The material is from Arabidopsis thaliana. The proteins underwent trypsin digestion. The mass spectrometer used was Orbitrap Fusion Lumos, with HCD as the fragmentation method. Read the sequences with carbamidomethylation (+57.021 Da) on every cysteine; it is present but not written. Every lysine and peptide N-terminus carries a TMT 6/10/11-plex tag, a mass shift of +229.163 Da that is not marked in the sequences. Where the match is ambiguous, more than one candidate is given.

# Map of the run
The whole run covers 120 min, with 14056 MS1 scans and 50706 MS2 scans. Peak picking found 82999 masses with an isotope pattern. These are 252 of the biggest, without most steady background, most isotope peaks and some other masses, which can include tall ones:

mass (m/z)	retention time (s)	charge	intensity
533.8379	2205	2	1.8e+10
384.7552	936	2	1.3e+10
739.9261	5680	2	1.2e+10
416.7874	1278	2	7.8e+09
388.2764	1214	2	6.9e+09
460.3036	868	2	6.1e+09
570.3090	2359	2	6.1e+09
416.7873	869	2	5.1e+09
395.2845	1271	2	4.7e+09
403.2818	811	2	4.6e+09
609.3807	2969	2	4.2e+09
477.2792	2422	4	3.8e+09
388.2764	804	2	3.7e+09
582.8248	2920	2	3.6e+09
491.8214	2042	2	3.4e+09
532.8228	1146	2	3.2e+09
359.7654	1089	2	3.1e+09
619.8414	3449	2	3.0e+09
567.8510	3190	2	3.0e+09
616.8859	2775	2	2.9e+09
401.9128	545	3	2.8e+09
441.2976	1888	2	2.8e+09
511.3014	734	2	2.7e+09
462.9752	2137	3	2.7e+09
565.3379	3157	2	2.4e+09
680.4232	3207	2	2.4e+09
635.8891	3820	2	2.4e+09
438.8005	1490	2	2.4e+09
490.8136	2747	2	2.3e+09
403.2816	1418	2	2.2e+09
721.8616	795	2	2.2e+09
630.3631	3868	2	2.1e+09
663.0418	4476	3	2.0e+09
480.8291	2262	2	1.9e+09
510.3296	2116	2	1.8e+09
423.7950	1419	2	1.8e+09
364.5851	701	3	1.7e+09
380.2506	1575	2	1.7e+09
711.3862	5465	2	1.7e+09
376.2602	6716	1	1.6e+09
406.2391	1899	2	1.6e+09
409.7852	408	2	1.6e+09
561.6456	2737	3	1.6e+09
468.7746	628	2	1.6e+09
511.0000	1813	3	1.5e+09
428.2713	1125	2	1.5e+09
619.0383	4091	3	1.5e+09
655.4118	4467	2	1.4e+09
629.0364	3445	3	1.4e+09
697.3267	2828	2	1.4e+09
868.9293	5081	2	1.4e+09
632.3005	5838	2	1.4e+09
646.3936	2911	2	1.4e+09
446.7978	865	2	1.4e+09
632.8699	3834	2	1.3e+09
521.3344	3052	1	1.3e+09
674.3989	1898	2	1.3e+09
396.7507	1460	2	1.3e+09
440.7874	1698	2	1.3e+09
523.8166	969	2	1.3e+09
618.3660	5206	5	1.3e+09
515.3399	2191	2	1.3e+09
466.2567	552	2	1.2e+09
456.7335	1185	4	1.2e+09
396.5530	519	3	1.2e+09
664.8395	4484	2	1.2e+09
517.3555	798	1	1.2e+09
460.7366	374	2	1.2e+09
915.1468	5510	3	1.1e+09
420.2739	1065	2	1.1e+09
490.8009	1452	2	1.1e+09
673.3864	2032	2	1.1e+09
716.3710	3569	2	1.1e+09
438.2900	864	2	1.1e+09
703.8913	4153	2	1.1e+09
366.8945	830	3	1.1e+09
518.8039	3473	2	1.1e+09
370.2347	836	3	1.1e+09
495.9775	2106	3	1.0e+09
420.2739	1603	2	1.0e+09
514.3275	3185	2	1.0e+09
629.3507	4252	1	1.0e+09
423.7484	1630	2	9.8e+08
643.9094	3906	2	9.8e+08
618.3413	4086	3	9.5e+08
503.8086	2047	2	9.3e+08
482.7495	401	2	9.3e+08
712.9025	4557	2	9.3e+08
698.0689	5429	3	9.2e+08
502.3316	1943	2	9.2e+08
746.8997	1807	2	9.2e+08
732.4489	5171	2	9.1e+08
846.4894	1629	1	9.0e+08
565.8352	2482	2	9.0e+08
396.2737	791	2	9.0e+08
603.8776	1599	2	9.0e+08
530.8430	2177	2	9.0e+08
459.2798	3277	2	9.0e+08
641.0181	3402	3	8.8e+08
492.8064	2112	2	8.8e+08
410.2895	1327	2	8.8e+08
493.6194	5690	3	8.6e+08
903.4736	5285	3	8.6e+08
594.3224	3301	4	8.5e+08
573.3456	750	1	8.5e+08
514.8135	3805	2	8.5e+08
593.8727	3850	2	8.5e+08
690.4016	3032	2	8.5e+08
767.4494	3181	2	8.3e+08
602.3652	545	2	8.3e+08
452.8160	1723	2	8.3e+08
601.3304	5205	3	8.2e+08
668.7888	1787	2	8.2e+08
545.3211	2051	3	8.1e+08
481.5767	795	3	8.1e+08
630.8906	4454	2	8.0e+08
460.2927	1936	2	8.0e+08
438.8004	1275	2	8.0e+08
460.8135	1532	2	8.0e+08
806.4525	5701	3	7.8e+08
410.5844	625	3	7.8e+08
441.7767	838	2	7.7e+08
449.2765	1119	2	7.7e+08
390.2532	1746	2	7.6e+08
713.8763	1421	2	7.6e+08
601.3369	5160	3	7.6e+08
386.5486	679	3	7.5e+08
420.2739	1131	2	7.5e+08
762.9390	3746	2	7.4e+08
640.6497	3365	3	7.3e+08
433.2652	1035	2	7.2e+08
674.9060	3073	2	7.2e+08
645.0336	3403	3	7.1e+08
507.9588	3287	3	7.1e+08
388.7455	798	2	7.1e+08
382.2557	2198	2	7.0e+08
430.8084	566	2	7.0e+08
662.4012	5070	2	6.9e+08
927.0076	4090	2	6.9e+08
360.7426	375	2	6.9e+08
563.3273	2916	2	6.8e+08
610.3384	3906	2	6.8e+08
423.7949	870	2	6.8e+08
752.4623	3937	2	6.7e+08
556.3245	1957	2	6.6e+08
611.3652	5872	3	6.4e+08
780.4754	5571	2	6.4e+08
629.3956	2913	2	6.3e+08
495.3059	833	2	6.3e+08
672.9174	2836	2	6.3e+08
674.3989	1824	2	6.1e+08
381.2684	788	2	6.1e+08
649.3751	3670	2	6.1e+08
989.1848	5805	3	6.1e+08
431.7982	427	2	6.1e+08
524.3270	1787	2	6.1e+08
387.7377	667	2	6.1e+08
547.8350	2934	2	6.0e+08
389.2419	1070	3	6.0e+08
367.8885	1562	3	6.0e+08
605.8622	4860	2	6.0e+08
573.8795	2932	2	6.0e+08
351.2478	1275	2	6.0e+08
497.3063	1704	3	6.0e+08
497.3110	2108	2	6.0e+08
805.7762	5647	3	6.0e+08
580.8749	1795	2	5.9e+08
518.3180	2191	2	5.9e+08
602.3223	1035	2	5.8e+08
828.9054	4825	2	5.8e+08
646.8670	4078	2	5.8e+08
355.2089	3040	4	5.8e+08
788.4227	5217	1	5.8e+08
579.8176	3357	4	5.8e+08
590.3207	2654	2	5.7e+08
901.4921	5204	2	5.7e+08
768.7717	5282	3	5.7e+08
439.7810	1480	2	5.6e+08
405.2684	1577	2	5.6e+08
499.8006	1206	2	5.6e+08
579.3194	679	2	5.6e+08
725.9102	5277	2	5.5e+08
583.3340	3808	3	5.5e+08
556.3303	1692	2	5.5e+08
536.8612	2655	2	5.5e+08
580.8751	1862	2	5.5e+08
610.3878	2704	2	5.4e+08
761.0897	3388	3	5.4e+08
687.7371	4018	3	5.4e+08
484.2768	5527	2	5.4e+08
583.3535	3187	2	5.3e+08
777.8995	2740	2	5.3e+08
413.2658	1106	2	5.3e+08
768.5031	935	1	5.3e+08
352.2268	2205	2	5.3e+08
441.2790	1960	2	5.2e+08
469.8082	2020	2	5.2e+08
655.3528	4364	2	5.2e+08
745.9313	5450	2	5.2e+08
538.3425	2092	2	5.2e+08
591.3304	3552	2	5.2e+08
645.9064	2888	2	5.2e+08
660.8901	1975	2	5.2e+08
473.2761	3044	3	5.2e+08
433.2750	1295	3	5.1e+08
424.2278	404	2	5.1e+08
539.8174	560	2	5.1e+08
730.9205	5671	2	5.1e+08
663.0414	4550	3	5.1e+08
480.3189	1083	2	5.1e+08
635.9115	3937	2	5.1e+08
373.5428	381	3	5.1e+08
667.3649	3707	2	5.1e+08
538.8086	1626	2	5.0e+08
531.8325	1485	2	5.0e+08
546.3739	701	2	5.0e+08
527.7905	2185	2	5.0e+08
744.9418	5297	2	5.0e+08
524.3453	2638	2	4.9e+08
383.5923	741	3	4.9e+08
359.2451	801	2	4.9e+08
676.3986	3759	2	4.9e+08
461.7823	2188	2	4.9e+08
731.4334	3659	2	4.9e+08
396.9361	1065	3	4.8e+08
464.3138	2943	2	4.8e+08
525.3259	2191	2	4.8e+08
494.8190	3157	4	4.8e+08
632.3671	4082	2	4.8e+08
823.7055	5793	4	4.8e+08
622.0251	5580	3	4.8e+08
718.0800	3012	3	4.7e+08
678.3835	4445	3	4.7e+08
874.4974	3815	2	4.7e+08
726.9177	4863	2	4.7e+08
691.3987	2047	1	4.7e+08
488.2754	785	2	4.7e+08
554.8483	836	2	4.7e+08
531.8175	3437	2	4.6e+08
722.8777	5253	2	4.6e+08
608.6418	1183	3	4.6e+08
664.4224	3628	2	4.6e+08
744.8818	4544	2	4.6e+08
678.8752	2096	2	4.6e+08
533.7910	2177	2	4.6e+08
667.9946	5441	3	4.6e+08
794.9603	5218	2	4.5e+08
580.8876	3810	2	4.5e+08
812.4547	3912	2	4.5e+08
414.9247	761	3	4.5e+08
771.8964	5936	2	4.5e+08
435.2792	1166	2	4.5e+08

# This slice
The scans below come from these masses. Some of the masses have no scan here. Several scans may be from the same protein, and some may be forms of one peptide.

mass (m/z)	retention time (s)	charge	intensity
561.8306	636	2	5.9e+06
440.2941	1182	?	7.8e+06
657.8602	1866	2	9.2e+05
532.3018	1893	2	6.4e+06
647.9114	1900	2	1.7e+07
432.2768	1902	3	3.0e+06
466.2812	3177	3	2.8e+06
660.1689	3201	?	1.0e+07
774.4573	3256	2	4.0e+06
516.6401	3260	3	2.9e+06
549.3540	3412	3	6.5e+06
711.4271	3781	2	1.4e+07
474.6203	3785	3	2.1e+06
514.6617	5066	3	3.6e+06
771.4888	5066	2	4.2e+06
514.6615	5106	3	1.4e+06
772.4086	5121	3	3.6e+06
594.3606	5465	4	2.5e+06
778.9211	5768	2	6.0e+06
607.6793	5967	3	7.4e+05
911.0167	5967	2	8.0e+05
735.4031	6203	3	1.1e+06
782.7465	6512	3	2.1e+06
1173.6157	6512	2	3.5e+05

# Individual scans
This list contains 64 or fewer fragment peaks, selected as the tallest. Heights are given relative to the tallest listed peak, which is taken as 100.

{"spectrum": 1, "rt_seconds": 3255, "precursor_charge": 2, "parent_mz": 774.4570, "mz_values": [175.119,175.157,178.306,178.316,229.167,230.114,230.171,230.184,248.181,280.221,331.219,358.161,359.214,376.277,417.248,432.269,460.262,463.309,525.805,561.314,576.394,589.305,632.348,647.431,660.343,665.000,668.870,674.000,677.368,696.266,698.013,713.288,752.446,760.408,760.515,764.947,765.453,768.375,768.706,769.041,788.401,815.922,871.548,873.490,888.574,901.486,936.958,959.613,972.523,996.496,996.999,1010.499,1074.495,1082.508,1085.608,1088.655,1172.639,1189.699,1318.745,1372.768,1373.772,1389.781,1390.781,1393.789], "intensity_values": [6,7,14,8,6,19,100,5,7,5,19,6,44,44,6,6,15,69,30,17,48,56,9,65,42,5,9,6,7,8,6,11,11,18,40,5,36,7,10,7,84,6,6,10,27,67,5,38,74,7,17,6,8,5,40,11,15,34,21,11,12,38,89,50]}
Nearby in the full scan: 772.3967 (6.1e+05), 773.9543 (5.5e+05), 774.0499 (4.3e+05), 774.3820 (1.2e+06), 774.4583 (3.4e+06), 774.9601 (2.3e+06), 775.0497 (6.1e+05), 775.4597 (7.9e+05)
Peak identities:
376.277,y1 +K
463.309,y2 +S
576.394,y3 +L
647.431,y4 +A
760.515,y5 +L
888.574,y6 +Q
959.613,y7 +A
1088.655,y8 +E
1189.699,y9 +T
359.214,b1 +E
460.262,b2 +T
589.305,b3 +E
660.343,b4 +A
788.401,b5 +Q
901.486,b6 +L
972.523,b7 +A
1085.608,b8 +L
1172.639,b9 +S
871.548,y6-NH3
331.219,a1
432.269,a2
561.314,a3
632.348,a4
760.408,a5
873.490,a6
765.453,precursor-H2O++
230.171,whole tag
Peptide: ETEAQLALSK
Conf.: 99%
Other candidates: none found

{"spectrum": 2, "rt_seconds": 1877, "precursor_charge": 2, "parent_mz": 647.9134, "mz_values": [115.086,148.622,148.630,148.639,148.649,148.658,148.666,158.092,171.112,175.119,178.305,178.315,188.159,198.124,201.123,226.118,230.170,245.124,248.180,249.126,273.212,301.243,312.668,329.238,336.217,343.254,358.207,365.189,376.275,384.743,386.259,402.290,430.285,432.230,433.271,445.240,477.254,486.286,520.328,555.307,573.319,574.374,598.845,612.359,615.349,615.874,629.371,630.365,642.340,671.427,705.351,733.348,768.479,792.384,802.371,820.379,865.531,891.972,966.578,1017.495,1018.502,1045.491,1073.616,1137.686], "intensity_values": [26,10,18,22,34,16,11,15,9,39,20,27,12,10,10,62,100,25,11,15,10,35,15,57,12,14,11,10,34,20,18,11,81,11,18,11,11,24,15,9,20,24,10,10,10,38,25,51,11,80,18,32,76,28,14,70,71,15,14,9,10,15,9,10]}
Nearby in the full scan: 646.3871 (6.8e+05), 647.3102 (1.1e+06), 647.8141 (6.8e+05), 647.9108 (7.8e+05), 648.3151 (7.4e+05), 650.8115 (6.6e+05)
Peak identities:
376.275,y1 +K
574.374,y3 +PT
671.427,y4 +P
336.217,y4++
768.479,y5 +P
384.743,y5++
865.531,y6 +P
433.271,y6++
966.578,y7 +T
329.238,b1 +V
430.285,b2 +T
301.243,a1
402.290,a2
230.170,whole tag
Peptide: VTPPPPTK
Conf.: 98%
Other candidates: none found

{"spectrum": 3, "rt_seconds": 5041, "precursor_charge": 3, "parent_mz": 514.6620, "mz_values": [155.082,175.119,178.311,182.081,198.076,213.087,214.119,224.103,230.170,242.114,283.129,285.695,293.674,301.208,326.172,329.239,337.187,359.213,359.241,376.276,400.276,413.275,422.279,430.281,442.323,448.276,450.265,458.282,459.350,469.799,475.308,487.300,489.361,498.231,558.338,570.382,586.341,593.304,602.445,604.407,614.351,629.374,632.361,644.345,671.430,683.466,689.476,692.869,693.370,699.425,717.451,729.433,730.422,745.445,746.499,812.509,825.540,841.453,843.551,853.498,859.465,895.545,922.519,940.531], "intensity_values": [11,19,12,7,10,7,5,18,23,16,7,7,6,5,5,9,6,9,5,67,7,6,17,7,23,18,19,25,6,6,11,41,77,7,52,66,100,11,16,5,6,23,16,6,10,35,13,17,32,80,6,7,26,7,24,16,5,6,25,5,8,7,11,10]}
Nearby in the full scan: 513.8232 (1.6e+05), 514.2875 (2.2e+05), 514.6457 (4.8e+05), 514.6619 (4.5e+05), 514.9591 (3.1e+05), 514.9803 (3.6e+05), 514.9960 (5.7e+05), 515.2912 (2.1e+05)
Peak identities:
376.276,y1 +K
489.361,y2 +L
602.445,y3 +L
689.476,y4 +S
746.499,y5 +G
843.551,y6 +P
422.279,y6++
359.213,b1 +E
458.282,b2 +V
586.341,b3 +Q
699.425,b4 +L
853.498,b6 +PG
940.531,b7 +S
825.540,y6-H2O
413.275,y6-H2O++
922.519,b7-H2O
671.430,a4
155.082,internal PG
224.103,internal PGS-H2O
242.114,internal PGS
230.170,whole tag
Peptide: EVQLPGSLLK
Conf.: 60%
Other candidates: EVQIPGSLLK (40%)
Likely also present: VLQLETAAGAAIR [z=3] - y1 175.119, y3 359.241, y4 430.281, b2 442.323, y5 487.300, y6 558.338, b3 570.382, y7 629.374, b4 683.466, y8 730.422, b5 812.509, y9 859.465

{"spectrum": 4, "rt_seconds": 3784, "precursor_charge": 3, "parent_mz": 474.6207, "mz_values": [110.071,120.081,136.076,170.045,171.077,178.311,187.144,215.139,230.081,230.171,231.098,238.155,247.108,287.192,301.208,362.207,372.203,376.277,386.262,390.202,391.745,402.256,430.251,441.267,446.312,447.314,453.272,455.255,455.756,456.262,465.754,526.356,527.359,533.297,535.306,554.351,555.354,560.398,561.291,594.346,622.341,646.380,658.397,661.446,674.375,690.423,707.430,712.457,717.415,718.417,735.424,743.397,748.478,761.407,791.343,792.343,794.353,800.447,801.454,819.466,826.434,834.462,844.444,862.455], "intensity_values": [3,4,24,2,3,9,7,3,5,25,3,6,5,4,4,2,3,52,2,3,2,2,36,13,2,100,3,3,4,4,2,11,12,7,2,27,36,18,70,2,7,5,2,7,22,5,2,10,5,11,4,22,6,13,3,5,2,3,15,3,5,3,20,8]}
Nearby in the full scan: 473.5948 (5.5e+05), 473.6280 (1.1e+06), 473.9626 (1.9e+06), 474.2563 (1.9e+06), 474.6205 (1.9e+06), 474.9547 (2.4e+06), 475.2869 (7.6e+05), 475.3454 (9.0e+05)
Peak identities:
376.277,y1 +K
447.314,y2 +A
560.398,y3 +I
661.446,y4 +T
748.478,y5 +S
301.208,b1 +A
430.251,b2 +E
561.291,b3 +M
674.375,b4 +I
761.407,b5 +S
862.455,b6 +T
743.397,b5-H2O
844.444,b6-H2O
402.256,a2
533.297,a3
646.380,a4
834.462,a6
187.144,internal TI-CO
215.139,internal TI
230.171,whole tag
Peptide: AEMISTIAK
Conf.: 99%
Other candidates: none found

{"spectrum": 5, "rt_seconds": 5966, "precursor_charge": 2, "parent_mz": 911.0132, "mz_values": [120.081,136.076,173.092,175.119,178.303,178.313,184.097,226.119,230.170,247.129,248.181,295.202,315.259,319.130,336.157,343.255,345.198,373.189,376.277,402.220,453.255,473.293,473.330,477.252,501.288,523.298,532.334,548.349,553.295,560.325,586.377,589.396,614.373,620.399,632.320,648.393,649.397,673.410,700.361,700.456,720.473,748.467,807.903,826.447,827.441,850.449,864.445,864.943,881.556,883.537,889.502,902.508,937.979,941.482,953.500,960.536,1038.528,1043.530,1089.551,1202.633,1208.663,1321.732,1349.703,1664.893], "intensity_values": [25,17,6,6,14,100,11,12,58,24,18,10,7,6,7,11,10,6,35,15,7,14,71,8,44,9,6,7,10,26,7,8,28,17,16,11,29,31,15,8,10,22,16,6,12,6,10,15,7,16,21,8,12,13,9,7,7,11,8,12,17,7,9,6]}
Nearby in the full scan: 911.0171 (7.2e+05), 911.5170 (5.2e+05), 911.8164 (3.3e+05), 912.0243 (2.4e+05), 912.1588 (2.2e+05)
Peak identities:
376.277,y1 +K
473.330,y2 +P
620.399,y3 +F
345.198,b1 +D
402.220,b2 +G
501.288,b3 +V
614.373,b4 +L
826.447,b6 +PD
941.482,b7 +D
473.293,a3
586.377,a4
902.508,precursor-NH3++
120.081,F immonium
230.170,whole tag
Peptide: DGVLPDDFLFPK
Conf.: 99%
Other candidates: none found

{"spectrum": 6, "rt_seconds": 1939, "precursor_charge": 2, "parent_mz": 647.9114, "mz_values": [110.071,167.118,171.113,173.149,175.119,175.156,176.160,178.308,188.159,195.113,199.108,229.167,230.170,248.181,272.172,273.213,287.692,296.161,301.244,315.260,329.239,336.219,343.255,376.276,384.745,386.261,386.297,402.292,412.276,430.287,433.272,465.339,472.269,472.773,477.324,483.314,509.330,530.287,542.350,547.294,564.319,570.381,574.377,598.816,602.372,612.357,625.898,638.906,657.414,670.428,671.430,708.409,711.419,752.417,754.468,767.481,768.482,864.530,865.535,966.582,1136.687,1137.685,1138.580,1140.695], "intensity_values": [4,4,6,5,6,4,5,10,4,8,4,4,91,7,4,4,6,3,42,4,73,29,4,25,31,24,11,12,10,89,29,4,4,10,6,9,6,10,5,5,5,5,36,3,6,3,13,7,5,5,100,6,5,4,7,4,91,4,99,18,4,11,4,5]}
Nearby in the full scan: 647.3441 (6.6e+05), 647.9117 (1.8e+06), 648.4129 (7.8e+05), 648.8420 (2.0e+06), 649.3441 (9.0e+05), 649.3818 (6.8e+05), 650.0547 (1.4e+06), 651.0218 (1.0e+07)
The same precursor as scan 2. Recurring here: scan 2's y3, y4, y4++, y5, y5++, y6, y6++ and y7.
Peak identities:
376.276,y1 +K
477.324,y2 +T
574.377,y3 +P
671.430,y4 +P
336.219,y4++
768.482,y5 +P
384.745,y5++
865.535,y6 +P
433.272,y6++
966.582,y7 +T
329.239,b1 +V
430.287,b2 +T
412.276,b2-H2O
509.330,b3-H2O
301.244,a1
402.292,a2
638.906,precursor-H2O++
167.118,internal PP-CO
171.113,internal TP-CO
195.113,internal PP
199.108,internal TP
296.161,internal TPP
230.170,whole tag
Peptide: VTPPPPTK
Conf.: 99%
Other candidates: none found

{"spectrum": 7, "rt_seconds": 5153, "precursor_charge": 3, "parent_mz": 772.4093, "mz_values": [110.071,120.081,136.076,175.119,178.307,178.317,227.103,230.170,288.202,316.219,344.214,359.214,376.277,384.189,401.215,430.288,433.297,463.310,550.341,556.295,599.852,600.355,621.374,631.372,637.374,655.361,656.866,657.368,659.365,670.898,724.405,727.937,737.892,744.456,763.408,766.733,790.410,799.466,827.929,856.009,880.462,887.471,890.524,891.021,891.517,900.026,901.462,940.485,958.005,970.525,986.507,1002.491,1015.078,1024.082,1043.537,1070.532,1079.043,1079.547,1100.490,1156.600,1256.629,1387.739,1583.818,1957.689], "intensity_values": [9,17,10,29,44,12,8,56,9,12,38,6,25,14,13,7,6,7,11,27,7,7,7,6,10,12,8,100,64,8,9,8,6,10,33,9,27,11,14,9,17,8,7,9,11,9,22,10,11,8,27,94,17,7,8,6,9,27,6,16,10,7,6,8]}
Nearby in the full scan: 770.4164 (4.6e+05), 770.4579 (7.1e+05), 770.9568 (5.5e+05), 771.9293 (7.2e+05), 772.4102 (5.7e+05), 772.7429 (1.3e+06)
Peak identities:
175.119,y1 +R
401.215,y3 +PE
790.410,y6 +EFI
1002.491,y8 +PD
737.892,y10++ +KD
880.462,y12++ +VW
986.507,y14++ +PD
344.214,b1 +N
556.295,b3 +PD
655.361,b4 +V
599.852,b6++ +WK
657.368,b7++ +D
763.408,b9++ +PD
827.929,b10++ +E
901.462,b11++ +F
958.005,b12++ +I
384.189,y3-NH3
1100.490,y9-NH3
316.219,a1
766.733,precursor-NH3+++
227.103,internal PE
970.525,internal PDVWKD
120.081,F immonium
230.170,whole tag
600.355,b6++ M+1
Peptide: NPDVWKDPDEFIPER
Conf.: 99%
Other candidates: none found

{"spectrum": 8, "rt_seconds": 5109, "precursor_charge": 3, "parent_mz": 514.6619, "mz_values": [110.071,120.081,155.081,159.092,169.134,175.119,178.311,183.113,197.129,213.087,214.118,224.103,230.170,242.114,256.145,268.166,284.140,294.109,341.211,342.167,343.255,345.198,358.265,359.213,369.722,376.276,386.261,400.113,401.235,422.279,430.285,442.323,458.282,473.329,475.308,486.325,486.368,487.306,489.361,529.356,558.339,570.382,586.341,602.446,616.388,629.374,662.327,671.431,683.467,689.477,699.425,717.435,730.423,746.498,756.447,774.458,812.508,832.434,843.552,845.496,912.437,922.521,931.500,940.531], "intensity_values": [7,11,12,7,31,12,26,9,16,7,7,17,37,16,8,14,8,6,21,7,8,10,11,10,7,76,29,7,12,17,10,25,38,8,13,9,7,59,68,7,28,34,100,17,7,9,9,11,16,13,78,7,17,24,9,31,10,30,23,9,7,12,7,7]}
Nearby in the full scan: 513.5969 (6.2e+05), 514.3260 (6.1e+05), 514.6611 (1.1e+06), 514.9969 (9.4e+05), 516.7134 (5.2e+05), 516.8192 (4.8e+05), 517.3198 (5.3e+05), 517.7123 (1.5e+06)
Peak identities:
376.276,y1 +K
489.361,y2 +L
602.446,y3 +L
689.477,y4 +S
746.498,y5 +G
843.552,y6 +P
422.279,y6++
359.213,b1 +E
458.282,b2 +V
586.341,b3 +Q
699.425,b4 +L
940.531,b7 +PGS
358.265,y1-H2O
922.521,b7-H2O
430.285,a2
671.431,a4
155.081,internal PG
224.103,internal PGS-H2O
242.114,internal PGS
268.166,internal LPG
230.170,whole tag
Peptide: EVQLPGSLLK
Conf.: 60%
Other candidates: EVQIPGSLLK (40%)

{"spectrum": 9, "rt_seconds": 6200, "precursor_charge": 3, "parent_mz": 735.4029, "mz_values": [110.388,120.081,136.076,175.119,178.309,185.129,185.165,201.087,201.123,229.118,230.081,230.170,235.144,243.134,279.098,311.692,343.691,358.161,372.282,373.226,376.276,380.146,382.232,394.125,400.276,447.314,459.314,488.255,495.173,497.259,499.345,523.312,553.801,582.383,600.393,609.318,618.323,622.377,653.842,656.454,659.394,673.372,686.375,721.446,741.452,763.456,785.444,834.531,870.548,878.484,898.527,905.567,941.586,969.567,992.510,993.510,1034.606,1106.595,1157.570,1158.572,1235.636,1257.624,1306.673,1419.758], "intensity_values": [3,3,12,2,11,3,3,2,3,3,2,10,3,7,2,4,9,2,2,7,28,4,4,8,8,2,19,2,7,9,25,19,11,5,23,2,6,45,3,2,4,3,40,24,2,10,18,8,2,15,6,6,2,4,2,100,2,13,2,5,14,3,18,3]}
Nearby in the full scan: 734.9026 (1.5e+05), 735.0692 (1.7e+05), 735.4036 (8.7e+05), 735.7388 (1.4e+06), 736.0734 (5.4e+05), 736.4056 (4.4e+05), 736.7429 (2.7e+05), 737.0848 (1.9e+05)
Peak identities:
376.276,y1 +K
523.312,y2 +M[Oxidation]
686.375,y3 +Y
343.691,y3++
785.444,y4 +V
898.527,y5 +L
969.567,y6 +A
400.276,b2 +GI
499.345,b3 +V
600.393,b4 +T
763.456,b5 +Y
878.484,b6 +D
993.510,b7 +D
1106.595,b8 +L
1235.636,b9 +E
1306.673,b10 +A
1419.758,b11 +L
459.314,y2-CH4SO
622.377,y3-CH4SO
311.692,y3-CH4SO++
721.446,y4-CH4SO
834.531,y5-CH4SO
905.567,y6-CH4SO
1034.606,y7-CH4SO
582.383,b4-H2O
372.282,a2
185.129,internal AL
201.087,internal EA
201.123,internal VT
229.118,internal DL
243.134,internal LE
279.098,internal YD
358.161,internal DLE
380.146,internal TYD
394.125,internal YDD
495.173,internal TYDD
136.076,Y immonium
230.170,whole tag
Peptide: GIVTYDDLEALVYM[Oxidation]K
Conf.: 99%
Other candidates: none found

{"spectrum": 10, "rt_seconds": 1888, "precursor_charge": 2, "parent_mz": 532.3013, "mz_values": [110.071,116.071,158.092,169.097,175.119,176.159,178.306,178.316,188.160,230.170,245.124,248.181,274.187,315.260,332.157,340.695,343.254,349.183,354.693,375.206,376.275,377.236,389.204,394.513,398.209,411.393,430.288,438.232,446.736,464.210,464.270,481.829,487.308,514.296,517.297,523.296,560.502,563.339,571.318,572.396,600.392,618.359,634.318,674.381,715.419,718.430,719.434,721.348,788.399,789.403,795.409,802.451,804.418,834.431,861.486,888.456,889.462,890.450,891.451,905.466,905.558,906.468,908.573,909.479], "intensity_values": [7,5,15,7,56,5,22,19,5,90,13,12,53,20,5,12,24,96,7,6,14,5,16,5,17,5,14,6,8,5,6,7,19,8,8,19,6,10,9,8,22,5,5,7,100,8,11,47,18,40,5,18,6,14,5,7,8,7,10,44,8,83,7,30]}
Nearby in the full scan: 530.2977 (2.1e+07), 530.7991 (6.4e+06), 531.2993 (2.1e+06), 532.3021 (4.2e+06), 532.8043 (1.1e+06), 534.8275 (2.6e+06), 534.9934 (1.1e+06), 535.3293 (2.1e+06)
Peak identities:
175.119,y1 +R
349.183,y3 +SS
464.210,y4 +D
634.318,y6 +GL
721.348,y7 +S
343.254,b1 +I
430.288,b2 +S
487.308,b3 +G
600.392,b4 +L
715.419,b5 +D
802.451,b6 +S
158.092,y1-NH3
245.124,y2-NH3
332.157,y3-NH3
315.260,a1
572.396,a4
523.296,precursor-H2O++
230.170,whole tag
Peptide: ISGLDSSR
Conf.: 99%
Other candidates: none found

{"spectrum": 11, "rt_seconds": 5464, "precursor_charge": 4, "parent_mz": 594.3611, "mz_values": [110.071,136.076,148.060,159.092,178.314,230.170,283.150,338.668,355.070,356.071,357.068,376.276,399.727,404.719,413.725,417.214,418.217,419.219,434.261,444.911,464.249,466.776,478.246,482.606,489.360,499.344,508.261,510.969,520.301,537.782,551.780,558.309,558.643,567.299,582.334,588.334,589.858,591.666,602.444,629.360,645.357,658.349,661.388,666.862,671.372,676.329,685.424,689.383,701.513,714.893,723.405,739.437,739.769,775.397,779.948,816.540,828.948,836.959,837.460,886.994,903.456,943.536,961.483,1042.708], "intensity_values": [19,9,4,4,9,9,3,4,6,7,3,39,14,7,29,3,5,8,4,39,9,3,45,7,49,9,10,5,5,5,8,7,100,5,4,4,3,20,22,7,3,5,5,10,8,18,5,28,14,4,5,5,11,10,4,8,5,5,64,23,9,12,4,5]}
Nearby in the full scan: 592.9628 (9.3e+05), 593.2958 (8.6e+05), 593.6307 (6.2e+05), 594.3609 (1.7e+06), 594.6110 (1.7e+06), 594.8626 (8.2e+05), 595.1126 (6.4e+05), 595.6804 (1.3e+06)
Peak identities:
376.276,y1 +K
489.360,y2 +L
602.444,y3 +L
701.513,y4 +V
816.540,y5 +D
1042.708,y7 +LI
466.776,b4++
666.862,b7++ +RED
444.911,b7+++
723.405,b8++ +L
482.606,b8+++
779.948,b9++ +I
520.301,b9+++
837.460,b10++ +D
558.643,b10+++
886.994,b11++ +V
591.666,b11+++
943.536,b12++ +L
629.360,b12+++
658.349,b7-NH3++
714.893,b8-NH3++
828.948,b10-NH3++
589.858,precursor-H2O++++
230.170,whole tag
Peptide: KTEDREDLIDVLLK
Conf.: 99%
Other candidates: none found

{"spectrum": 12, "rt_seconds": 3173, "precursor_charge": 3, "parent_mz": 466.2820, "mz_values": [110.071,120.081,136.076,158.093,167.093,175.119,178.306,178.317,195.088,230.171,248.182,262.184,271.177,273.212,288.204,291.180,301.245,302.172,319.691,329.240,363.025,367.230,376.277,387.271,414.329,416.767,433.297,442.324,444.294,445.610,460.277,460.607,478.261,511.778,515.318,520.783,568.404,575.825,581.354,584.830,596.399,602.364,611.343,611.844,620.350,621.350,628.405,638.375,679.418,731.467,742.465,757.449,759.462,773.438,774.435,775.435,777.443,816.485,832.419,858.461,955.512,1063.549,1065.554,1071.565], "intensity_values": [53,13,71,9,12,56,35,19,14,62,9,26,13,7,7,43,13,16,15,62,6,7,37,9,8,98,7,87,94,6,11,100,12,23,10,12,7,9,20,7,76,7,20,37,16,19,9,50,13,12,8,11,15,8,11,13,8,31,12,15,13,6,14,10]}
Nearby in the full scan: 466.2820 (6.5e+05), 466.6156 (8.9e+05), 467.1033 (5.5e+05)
Peak identities:
175.119,y1 +R
288.204,y2 +L
387.271,y3 +V
444.294,y4 +G
581.354,y5 +H
291.180,y5++
638.375,y6 +G
319.691,y6++
858.461,y8 +GY
955.512,y9 +P
478.261,y9++
329.240,b1 +V
442.324,b2 +I
596.399,b4 +PG
759.462,b5 +Y
816.485,b6 +G
158.093,y1-NH3
271.177,y2-NH3
621.350,y6-NH3
301.245,a1
414.329,a2
568.404,a4
731.467,a5
460.277,precursor-H2O+++
460.607,precursor-NH3+++
167.093,internal GH-CO
195.088,internal GH
110.071,H immonium
136.076,Y immonium
230.171,whole tag
Peptide: VIPGYGHGVLR
Conf.: 99%
Other candidates: none found

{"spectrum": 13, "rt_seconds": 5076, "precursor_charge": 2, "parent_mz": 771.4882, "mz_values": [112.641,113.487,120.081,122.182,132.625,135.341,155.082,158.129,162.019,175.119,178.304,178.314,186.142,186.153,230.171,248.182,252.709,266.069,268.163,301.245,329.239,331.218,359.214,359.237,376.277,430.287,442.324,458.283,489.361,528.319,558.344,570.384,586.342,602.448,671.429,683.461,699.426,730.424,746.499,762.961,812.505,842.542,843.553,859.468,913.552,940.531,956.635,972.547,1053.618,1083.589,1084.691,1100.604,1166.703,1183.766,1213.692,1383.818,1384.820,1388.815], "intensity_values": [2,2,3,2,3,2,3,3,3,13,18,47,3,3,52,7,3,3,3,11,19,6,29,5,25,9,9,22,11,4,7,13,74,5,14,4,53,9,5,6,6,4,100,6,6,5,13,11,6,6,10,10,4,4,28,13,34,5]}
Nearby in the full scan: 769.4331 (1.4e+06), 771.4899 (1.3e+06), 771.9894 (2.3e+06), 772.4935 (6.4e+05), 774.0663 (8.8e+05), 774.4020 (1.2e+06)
Peak identities:
376.277,y1 +K
489.361,y2 +L
602.448,y3 +L
746.499,y5 +GS
843.553,y6 +P
956.635,y7 +L
1084.691,y8 +Q
1183.766,y9 +V
359.214,b1 +E
458.283,b2 +V
586.342,b3 +Q
699.426,b4 +L
940.531,b7 +PGS
1053.618,b8 +L
1166.703,b9 +L
331.218,a1
430.287,a2
558.344,a3
671.429,a4
155.082,internal PG
230.171,whole tag
Peptide: EVQLPGSLLK
Conf.: 60%
Other candidates: EVQIPGSLLK (40%)
Likely also present: VLQLETAAGAAIR [z=2] - y1 175.119, b2 442.324, b3 570.384, y8 730.424, b5 812.505, y9 859.468, b6 913.552, y10 972.547, y11 1100.604, y12 1213.692

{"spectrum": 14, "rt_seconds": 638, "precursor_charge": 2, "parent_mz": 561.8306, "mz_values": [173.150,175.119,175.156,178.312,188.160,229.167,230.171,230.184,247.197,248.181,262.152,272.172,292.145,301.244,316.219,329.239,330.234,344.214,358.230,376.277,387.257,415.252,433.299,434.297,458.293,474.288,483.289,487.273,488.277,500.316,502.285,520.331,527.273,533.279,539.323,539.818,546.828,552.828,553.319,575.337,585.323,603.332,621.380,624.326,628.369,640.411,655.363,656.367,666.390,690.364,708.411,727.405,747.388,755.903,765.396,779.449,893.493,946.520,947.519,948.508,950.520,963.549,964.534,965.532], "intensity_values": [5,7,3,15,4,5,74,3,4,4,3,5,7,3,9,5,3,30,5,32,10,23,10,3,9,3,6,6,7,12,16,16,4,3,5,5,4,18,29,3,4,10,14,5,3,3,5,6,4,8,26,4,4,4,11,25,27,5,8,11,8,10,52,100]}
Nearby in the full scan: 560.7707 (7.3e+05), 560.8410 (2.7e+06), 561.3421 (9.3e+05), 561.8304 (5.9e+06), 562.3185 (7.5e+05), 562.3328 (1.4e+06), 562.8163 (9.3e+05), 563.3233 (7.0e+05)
Peak identities:
376.277,y1 +K
433.299,y2 +G
520.331,y3 +S
621.380,y4 +T
708.411,y5 +S
779.449,y6 +A
344.214,b1 +N
415.252,b2 +A
502.285,b3 +S
603.332,b4 +T
690.364,b5 +S
747.388,b6 +G
585.323,b4-H2O
316.219,a1
387.257,a2
474.288,a3
575.337,a4
552.828,precursor-H2O++
553.319,precursor-NH3++
230.171,whole tag
Peptide: NASTSGK
Conf.: 99%
Other candidates: none found

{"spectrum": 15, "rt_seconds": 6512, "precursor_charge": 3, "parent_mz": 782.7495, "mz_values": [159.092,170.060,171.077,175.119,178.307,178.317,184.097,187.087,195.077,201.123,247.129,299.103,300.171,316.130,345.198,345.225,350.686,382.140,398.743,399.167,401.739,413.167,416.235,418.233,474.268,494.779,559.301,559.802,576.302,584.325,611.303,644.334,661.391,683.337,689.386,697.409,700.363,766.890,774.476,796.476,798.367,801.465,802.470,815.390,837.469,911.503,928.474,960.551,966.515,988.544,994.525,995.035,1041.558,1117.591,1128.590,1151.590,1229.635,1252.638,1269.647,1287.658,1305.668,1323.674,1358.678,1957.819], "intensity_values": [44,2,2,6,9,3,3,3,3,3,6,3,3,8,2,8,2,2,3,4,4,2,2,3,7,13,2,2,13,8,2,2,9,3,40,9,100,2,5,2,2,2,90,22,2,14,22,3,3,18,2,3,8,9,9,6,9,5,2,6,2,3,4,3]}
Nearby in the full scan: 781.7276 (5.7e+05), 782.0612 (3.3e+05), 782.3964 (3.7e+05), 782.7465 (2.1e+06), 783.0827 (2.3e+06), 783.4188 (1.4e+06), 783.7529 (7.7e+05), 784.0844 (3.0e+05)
Peak identities:
175.119,y1 +R
345.225,y3 +GI
474.268,y4 +E
700.363,y6 +PE
350.686,y6++
815.390,y7 +D
928.474,y8 +L
1041.558,y9 +L
1128.590,y10 +S
1229.635,y11 +T
1358.678,y12 +E
418.233,b2 +GM
576.302,b4 +TG
689.386,b5 +L
802.470,b6 +L
988.544,b7 +W
1117.591,b8 +E
1305.668,b10 +TS
683.337,y6-NH3
798.367,y7-NH3
1287.658,b10-H2O
661.391,a5
774.476,a6
960.551,a7
201.123,internal SL
300.171,internal LW
316.130,internal WE
413.167,internal PEEG
159.092,W immonium
Peptide: GMTGLLWETSLLDPEEGIR
Conf.: 99%
Other candidates: none found

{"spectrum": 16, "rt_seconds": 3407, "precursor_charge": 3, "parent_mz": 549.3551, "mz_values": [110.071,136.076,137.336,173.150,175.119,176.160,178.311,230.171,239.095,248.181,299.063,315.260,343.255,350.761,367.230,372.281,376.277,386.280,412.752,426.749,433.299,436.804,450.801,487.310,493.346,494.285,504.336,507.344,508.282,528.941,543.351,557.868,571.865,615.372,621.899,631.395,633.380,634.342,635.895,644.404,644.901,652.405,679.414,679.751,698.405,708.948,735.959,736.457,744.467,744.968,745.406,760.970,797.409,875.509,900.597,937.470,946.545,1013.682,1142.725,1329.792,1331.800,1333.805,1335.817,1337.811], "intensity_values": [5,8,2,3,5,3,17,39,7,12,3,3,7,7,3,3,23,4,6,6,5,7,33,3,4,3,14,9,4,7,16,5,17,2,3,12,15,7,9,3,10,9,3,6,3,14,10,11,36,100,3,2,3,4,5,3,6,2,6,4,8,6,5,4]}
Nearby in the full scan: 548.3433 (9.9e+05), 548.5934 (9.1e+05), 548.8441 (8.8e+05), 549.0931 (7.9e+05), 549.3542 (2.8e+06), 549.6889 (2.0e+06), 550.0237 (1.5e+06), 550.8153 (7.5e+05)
Peak identities:
376.277,y1 +K
504.336,y2 +Q
633.380,y3 +E
875.509,y5 +EL
946.545,y6 +A
652.405,y7++ +K
343.255,b1 +L
350.761,b2++ +K
386.280,b3++ +A
900.597,b4 +E
450.801,b4++
1013.682,b5 +L
507.344,b5++
1142.725,b6 +E
571.865,b6++
635.895,b7++ +Q
487.310,y2-NH3
615.372,y3-H2O
315.260,a1
543.351,precursor-H2O+++
230.171,whole tag
Peptide: LKAELEQK
Conf.: 99%
Other candidates: none found

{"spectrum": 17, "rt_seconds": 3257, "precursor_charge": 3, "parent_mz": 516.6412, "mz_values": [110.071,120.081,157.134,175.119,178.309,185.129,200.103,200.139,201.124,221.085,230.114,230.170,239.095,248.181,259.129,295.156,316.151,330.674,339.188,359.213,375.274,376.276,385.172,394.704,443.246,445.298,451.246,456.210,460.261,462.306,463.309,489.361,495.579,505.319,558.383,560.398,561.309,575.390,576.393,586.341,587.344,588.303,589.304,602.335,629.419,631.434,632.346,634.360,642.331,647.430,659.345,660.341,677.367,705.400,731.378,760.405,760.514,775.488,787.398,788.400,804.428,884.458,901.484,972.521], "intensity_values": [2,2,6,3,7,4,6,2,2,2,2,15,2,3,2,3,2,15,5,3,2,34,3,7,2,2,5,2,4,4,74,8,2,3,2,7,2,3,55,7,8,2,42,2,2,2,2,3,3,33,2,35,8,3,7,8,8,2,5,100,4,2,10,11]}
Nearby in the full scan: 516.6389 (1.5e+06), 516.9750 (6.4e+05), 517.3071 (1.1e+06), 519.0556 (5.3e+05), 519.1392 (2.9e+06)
The same neutral mass as scan 1, at another charge and at about the same time. The peaks in common include that scan's b5, b6, b7, y1, y2, y3, y4 and y5.
Peak identities:
376.276,y1 +K
463.309,y2 +S
576.393,y3 +L
647.430,y4 +A
760.514,y5 +L
359.213,b1 +E
460.261,b2 +T
589.304,b3 +E
660.341,b4 +A
788.400,b5 +Q
901.484,b6 +L
972.521,b7 +A
445.298,y2-H2O
558.383,y3-H2O
629.419,y4-H2O
642.331,b4-H2O
884.458,b6-NH3
561.309,a3
632.346,a4
760.405,a5
157.134,internal LA-CO
185.129,internal LA
200.103,internal AQ
201.124,internal LS
230.170,whole tag
Peptide: ETEAQLALSK
Conf.: 99%
Other candidates: none found
Likely also present: DVSAEIAEEK [z=3] - y2 505.319, b4 602.335, y3 634.360, y4 705.400, b5 731.378

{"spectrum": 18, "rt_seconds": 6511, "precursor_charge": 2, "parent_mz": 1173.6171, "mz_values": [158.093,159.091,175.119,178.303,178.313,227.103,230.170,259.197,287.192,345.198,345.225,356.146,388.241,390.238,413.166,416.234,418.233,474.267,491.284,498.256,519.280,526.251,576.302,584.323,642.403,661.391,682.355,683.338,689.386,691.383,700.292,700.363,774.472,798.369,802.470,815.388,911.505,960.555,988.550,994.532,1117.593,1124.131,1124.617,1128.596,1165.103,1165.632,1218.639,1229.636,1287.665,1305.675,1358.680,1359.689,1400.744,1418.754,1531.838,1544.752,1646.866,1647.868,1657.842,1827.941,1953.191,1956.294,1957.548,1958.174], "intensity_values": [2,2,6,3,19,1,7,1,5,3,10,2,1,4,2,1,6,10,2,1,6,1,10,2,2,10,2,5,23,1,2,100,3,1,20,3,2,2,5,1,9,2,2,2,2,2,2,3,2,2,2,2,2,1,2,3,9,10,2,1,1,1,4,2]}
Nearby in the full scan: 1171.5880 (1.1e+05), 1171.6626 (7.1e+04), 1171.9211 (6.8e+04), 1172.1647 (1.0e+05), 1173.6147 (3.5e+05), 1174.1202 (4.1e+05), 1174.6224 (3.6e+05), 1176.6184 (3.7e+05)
The same neutral mass as scan 15, at another charge and at about the same time. The peaks in common include that scan's y1, y3, y4, y6, y7, y10, y11 and y12.
Peak identities:
175.119,y1 +R
345.225,y3 +GI
474.267,y4 +E
700.363,y6 +PE
815.388,y7 +D
1128.596,y10 +SLL
1229.636,y11 +T
1358.680,y12 +E
1544.752,y13 +W
1657.842,y14 +L
1827.941,y16 +GL
287.192,b1 +G
418.233,b2 +M
519.280,b3 +T
576.302,b4 +G
689.386,b5 +L
802.470,b6 +L
988.550,b7 +W
1117.593,b8 +E
1218.639,b9 +T
1305.675,b10 +S
1418.754,b11 +L
1531.838,b12 +L
1646.866,b13 +D
158.093,y1-NH3
682.355,y6-H2O
683.338,y6-NH3
798.369,y7-NH3
1287.665,b10-H2O
1400.744,b11-H2O
259.197,a1
390.238,a2
491.284,a3
661.391,a5
774.472,a6
960.555,a7
1165.103,precursor-NH3++
227.103,internal PE
356.146,internal PEE
413.166,internal PEEG
526.251,internal PEEGI
159.091,W immonium
230.170,whole tag
1359.689,y12 M+1
1647.868,b13 M+1
Peptide: GMTGLLWETSLLDPEEGIR
Conf.: 99%
Other candidates: none found

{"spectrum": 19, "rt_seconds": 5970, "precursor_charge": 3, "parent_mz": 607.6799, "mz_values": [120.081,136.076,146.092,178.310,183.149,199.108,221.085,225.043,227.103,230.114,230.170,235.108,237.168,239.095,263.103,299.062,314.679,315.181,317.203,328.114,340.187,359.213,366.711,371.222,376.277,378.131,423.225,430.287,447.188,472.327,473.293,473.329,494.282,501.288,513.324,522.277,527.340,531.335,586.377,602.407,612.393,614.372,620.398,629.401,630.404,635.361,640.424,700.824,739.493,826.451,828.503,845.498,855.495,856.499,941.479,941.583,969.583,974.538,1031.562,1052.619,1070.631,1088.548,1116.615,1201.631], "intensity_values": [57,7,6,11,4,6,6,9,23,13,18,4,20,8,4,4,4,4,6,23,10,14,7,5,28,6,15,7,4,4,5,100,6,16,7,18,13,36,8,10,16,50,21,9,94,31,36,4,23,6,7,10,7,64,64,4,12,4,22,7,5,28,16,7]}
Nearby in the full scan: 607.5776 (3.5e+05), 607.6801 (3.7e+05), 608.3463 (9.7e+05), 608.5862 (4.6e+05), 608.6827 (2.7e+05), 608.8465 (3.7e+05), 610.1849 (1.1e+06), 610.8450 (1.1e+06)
The same neutral mass as scan 5, at another charge and at about the same time. The peaks in common include that scan's b3, b4, b6, b7, y1, y2 and y3.
Peak identities:
376.277,y1 +K
473.329,y2 +P
237.168,y2++
620.398,y3 +F
501.288,b3 +DGV
614.372,b4 +L
826.451,b6 +PD
941.479,b7 +D
1088.548,b8 +F
1201.631,b9 +L
317.203,a1
473.293,a3
586.377,a4
328.114,internal PDD
378.131,internal DDF
120.081,F immonium
230.170,whole tag
Peptide: DGVLPDDFLFPK
Conf.: 99%
Other candidates: none found

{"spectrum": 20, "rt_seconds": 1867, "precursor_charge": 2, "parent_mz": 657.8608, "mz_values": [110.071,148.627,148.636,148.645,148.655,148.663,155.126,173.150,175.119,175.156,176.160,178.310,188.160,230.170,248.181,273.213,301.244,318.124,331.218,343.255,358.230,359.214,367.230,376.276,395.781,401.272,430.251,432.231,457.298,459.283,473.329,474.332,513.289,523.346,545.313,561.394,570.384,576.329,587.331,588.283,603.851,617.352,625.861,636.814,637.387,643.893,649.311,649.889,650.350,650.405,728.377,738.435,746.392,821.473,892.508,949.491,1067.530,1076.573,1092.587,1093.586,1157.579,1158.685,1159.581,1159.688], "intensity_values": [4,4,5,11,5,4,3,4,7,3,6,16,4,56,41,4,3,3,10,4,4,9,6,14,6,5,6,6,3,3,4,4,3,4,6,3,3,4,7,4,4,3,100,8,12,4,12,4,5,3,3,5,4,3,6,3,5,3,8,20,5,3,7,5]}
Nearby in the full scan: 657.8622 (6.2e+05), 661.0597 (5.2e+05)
Peak identities:
376.276,y1 +K
523.346,y2 +F
637.387,y3 +N
738.435,y4 +T
359.214,b1 +E
430.251,b2 +A
821.473,y5-CH4SO
892.508,y6-CH4SO
513.289,b3-CH4SO
728.377,b5-CH4SO
331.218,a1
625.861,precursor-CH4SO++
230.170,whole tag
Peptide: EAM[Oxidation]TNFK
Conf.: 90%
Other candidates: none found

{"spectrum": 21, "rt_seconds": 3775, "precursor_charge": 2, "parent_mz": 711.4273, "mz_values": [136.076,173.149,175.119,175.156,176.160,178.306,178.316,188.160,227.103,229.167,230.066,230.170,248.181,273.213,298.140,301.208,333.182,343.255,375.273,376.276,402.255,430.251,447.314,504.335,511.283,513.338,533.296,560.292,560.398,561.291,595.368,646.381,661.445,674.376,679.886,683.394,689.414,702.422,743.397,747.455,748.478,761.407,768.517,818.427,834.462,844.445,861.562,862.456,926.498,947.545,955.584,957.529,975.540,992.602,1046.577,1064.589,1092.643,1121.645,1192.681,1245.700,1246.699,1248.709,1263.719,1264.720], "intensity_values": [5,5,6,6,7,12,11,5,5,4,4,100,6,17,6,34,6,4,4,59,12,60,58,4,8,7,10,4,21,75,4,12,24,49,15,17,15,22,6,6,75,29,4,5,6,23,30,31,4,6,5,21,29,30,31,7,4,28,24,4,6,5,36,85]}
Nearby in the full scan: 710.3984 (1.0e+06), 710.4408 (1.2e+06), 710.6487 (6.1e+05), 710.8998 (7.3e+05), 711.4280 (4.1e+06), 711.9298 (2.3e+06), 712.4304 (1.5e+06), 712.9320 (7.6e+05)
Same neutral mass as scan 4, at another charge and at about the same time. Recurring here: scan 4's b4, b5, b6, y1, y2, y3, y4 and y5.
Peak identities:
376.276,y1 +K
447.314,y2 +A
560.398,y3 +I
661.445,y4 +T
748.478,y5 +S
861.562,y6 +I
992.602,y7 +M
1121.645,y8 +E
301.208,b1 +A
430.251,b2 +E
561.291,b3 +M
674.376,b4 +I
761.407,b5 +S
862.456,b6 +T
975.540,b7 +I
1046.577,b8 +A
743.397,b5-H2O
844.445,b6-H2O
957.529,b7-H2O
273.213,a1
402.255,a2
533.296,a3
646.381,a4
834.462,a6
947.545,a7
702.422,precursor-H2O++
230.170,whole tag
Peptide: AEMISTIAK
Conf.: 99%
Other candidates: none found

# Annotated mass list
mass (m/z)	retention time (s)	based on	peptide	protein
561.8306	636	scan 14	NASTSGK	MIC60
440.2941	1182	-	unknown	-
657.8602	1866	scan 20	EAM[Oxidation]TNFK	CYP71B6
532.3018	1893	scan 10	ISGLDSSR	CYP71B6
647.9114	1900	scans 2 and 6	VTPPPPTK	MIC60
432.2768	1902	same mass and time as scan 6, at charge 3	VTPPPPTK	MIC60
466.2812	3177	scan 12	VIPGYGHGVLR	CSY4
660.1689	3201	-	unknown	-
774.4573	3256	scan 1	ETEAQLALSK	MIC60
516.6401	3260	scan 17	ETEAQLALSK	MIC60
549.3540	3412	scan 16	LKAELEQK	MIC60
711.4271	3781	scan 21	AEMISTIAK	MIC60
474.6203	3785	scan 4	AEMISTIAK	MIC60
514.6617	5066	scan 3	EVQLPGSLLK (I or L uncertain)	MIC60
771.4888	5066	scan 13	EVQLPGSLLK (I or L uncertain)	MIC60
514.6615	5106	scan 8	EVQLPGSLLK (I or L uncertain)	MIC60
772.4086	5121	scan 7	NPDVWKDPDEFIPER	CYP71B6
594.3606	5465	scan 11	KTEDREDLIDVLLK	CYP71B6
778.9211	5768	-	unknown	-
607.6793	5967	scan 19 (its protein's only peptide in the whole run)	DGVLPDDFLFPK	DYW7 (rests on one peptide)
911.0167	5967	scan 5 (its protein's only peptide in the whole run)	DGVLPDDFLFPK	DYW7 (rests on one peptide)
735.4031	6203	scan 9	GIVTYDDLEALVYM[Oxidation]K	CYP71B6
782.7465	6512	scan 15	GMTGLLWETSLLDPEEGIR	CSY4
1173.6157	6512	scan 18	GMTGLLWETSLLDPEEGIR	CSY4

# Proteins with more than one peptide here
- Scans 1, 2, 3, 4, 6, 8, 13, 14, 16, 17 and 21: 6 peptides of MICOS complex subunit MIC60, mitochondrial (MIC60, Q9ASV5). These scans cover residues 34-40, 62-69, 270-279, 406-423 and 430-438 of its 650 residues.
- Scans 7, 9, 10, 11 and 20: 5 peptides of Cytochrome P450 71B6 (CYP71B6, O65787). These scans cover residues 236-243, 266-279, 345-359, 379-385 and 407-421 of its 503 residues.
- Scans 12, 15 and 18: 2 peptides of Citrate synthase 4, mitochondrial (CSY4, P20115). These scans cover residues 82-100 and 348-358 of its 474 residues.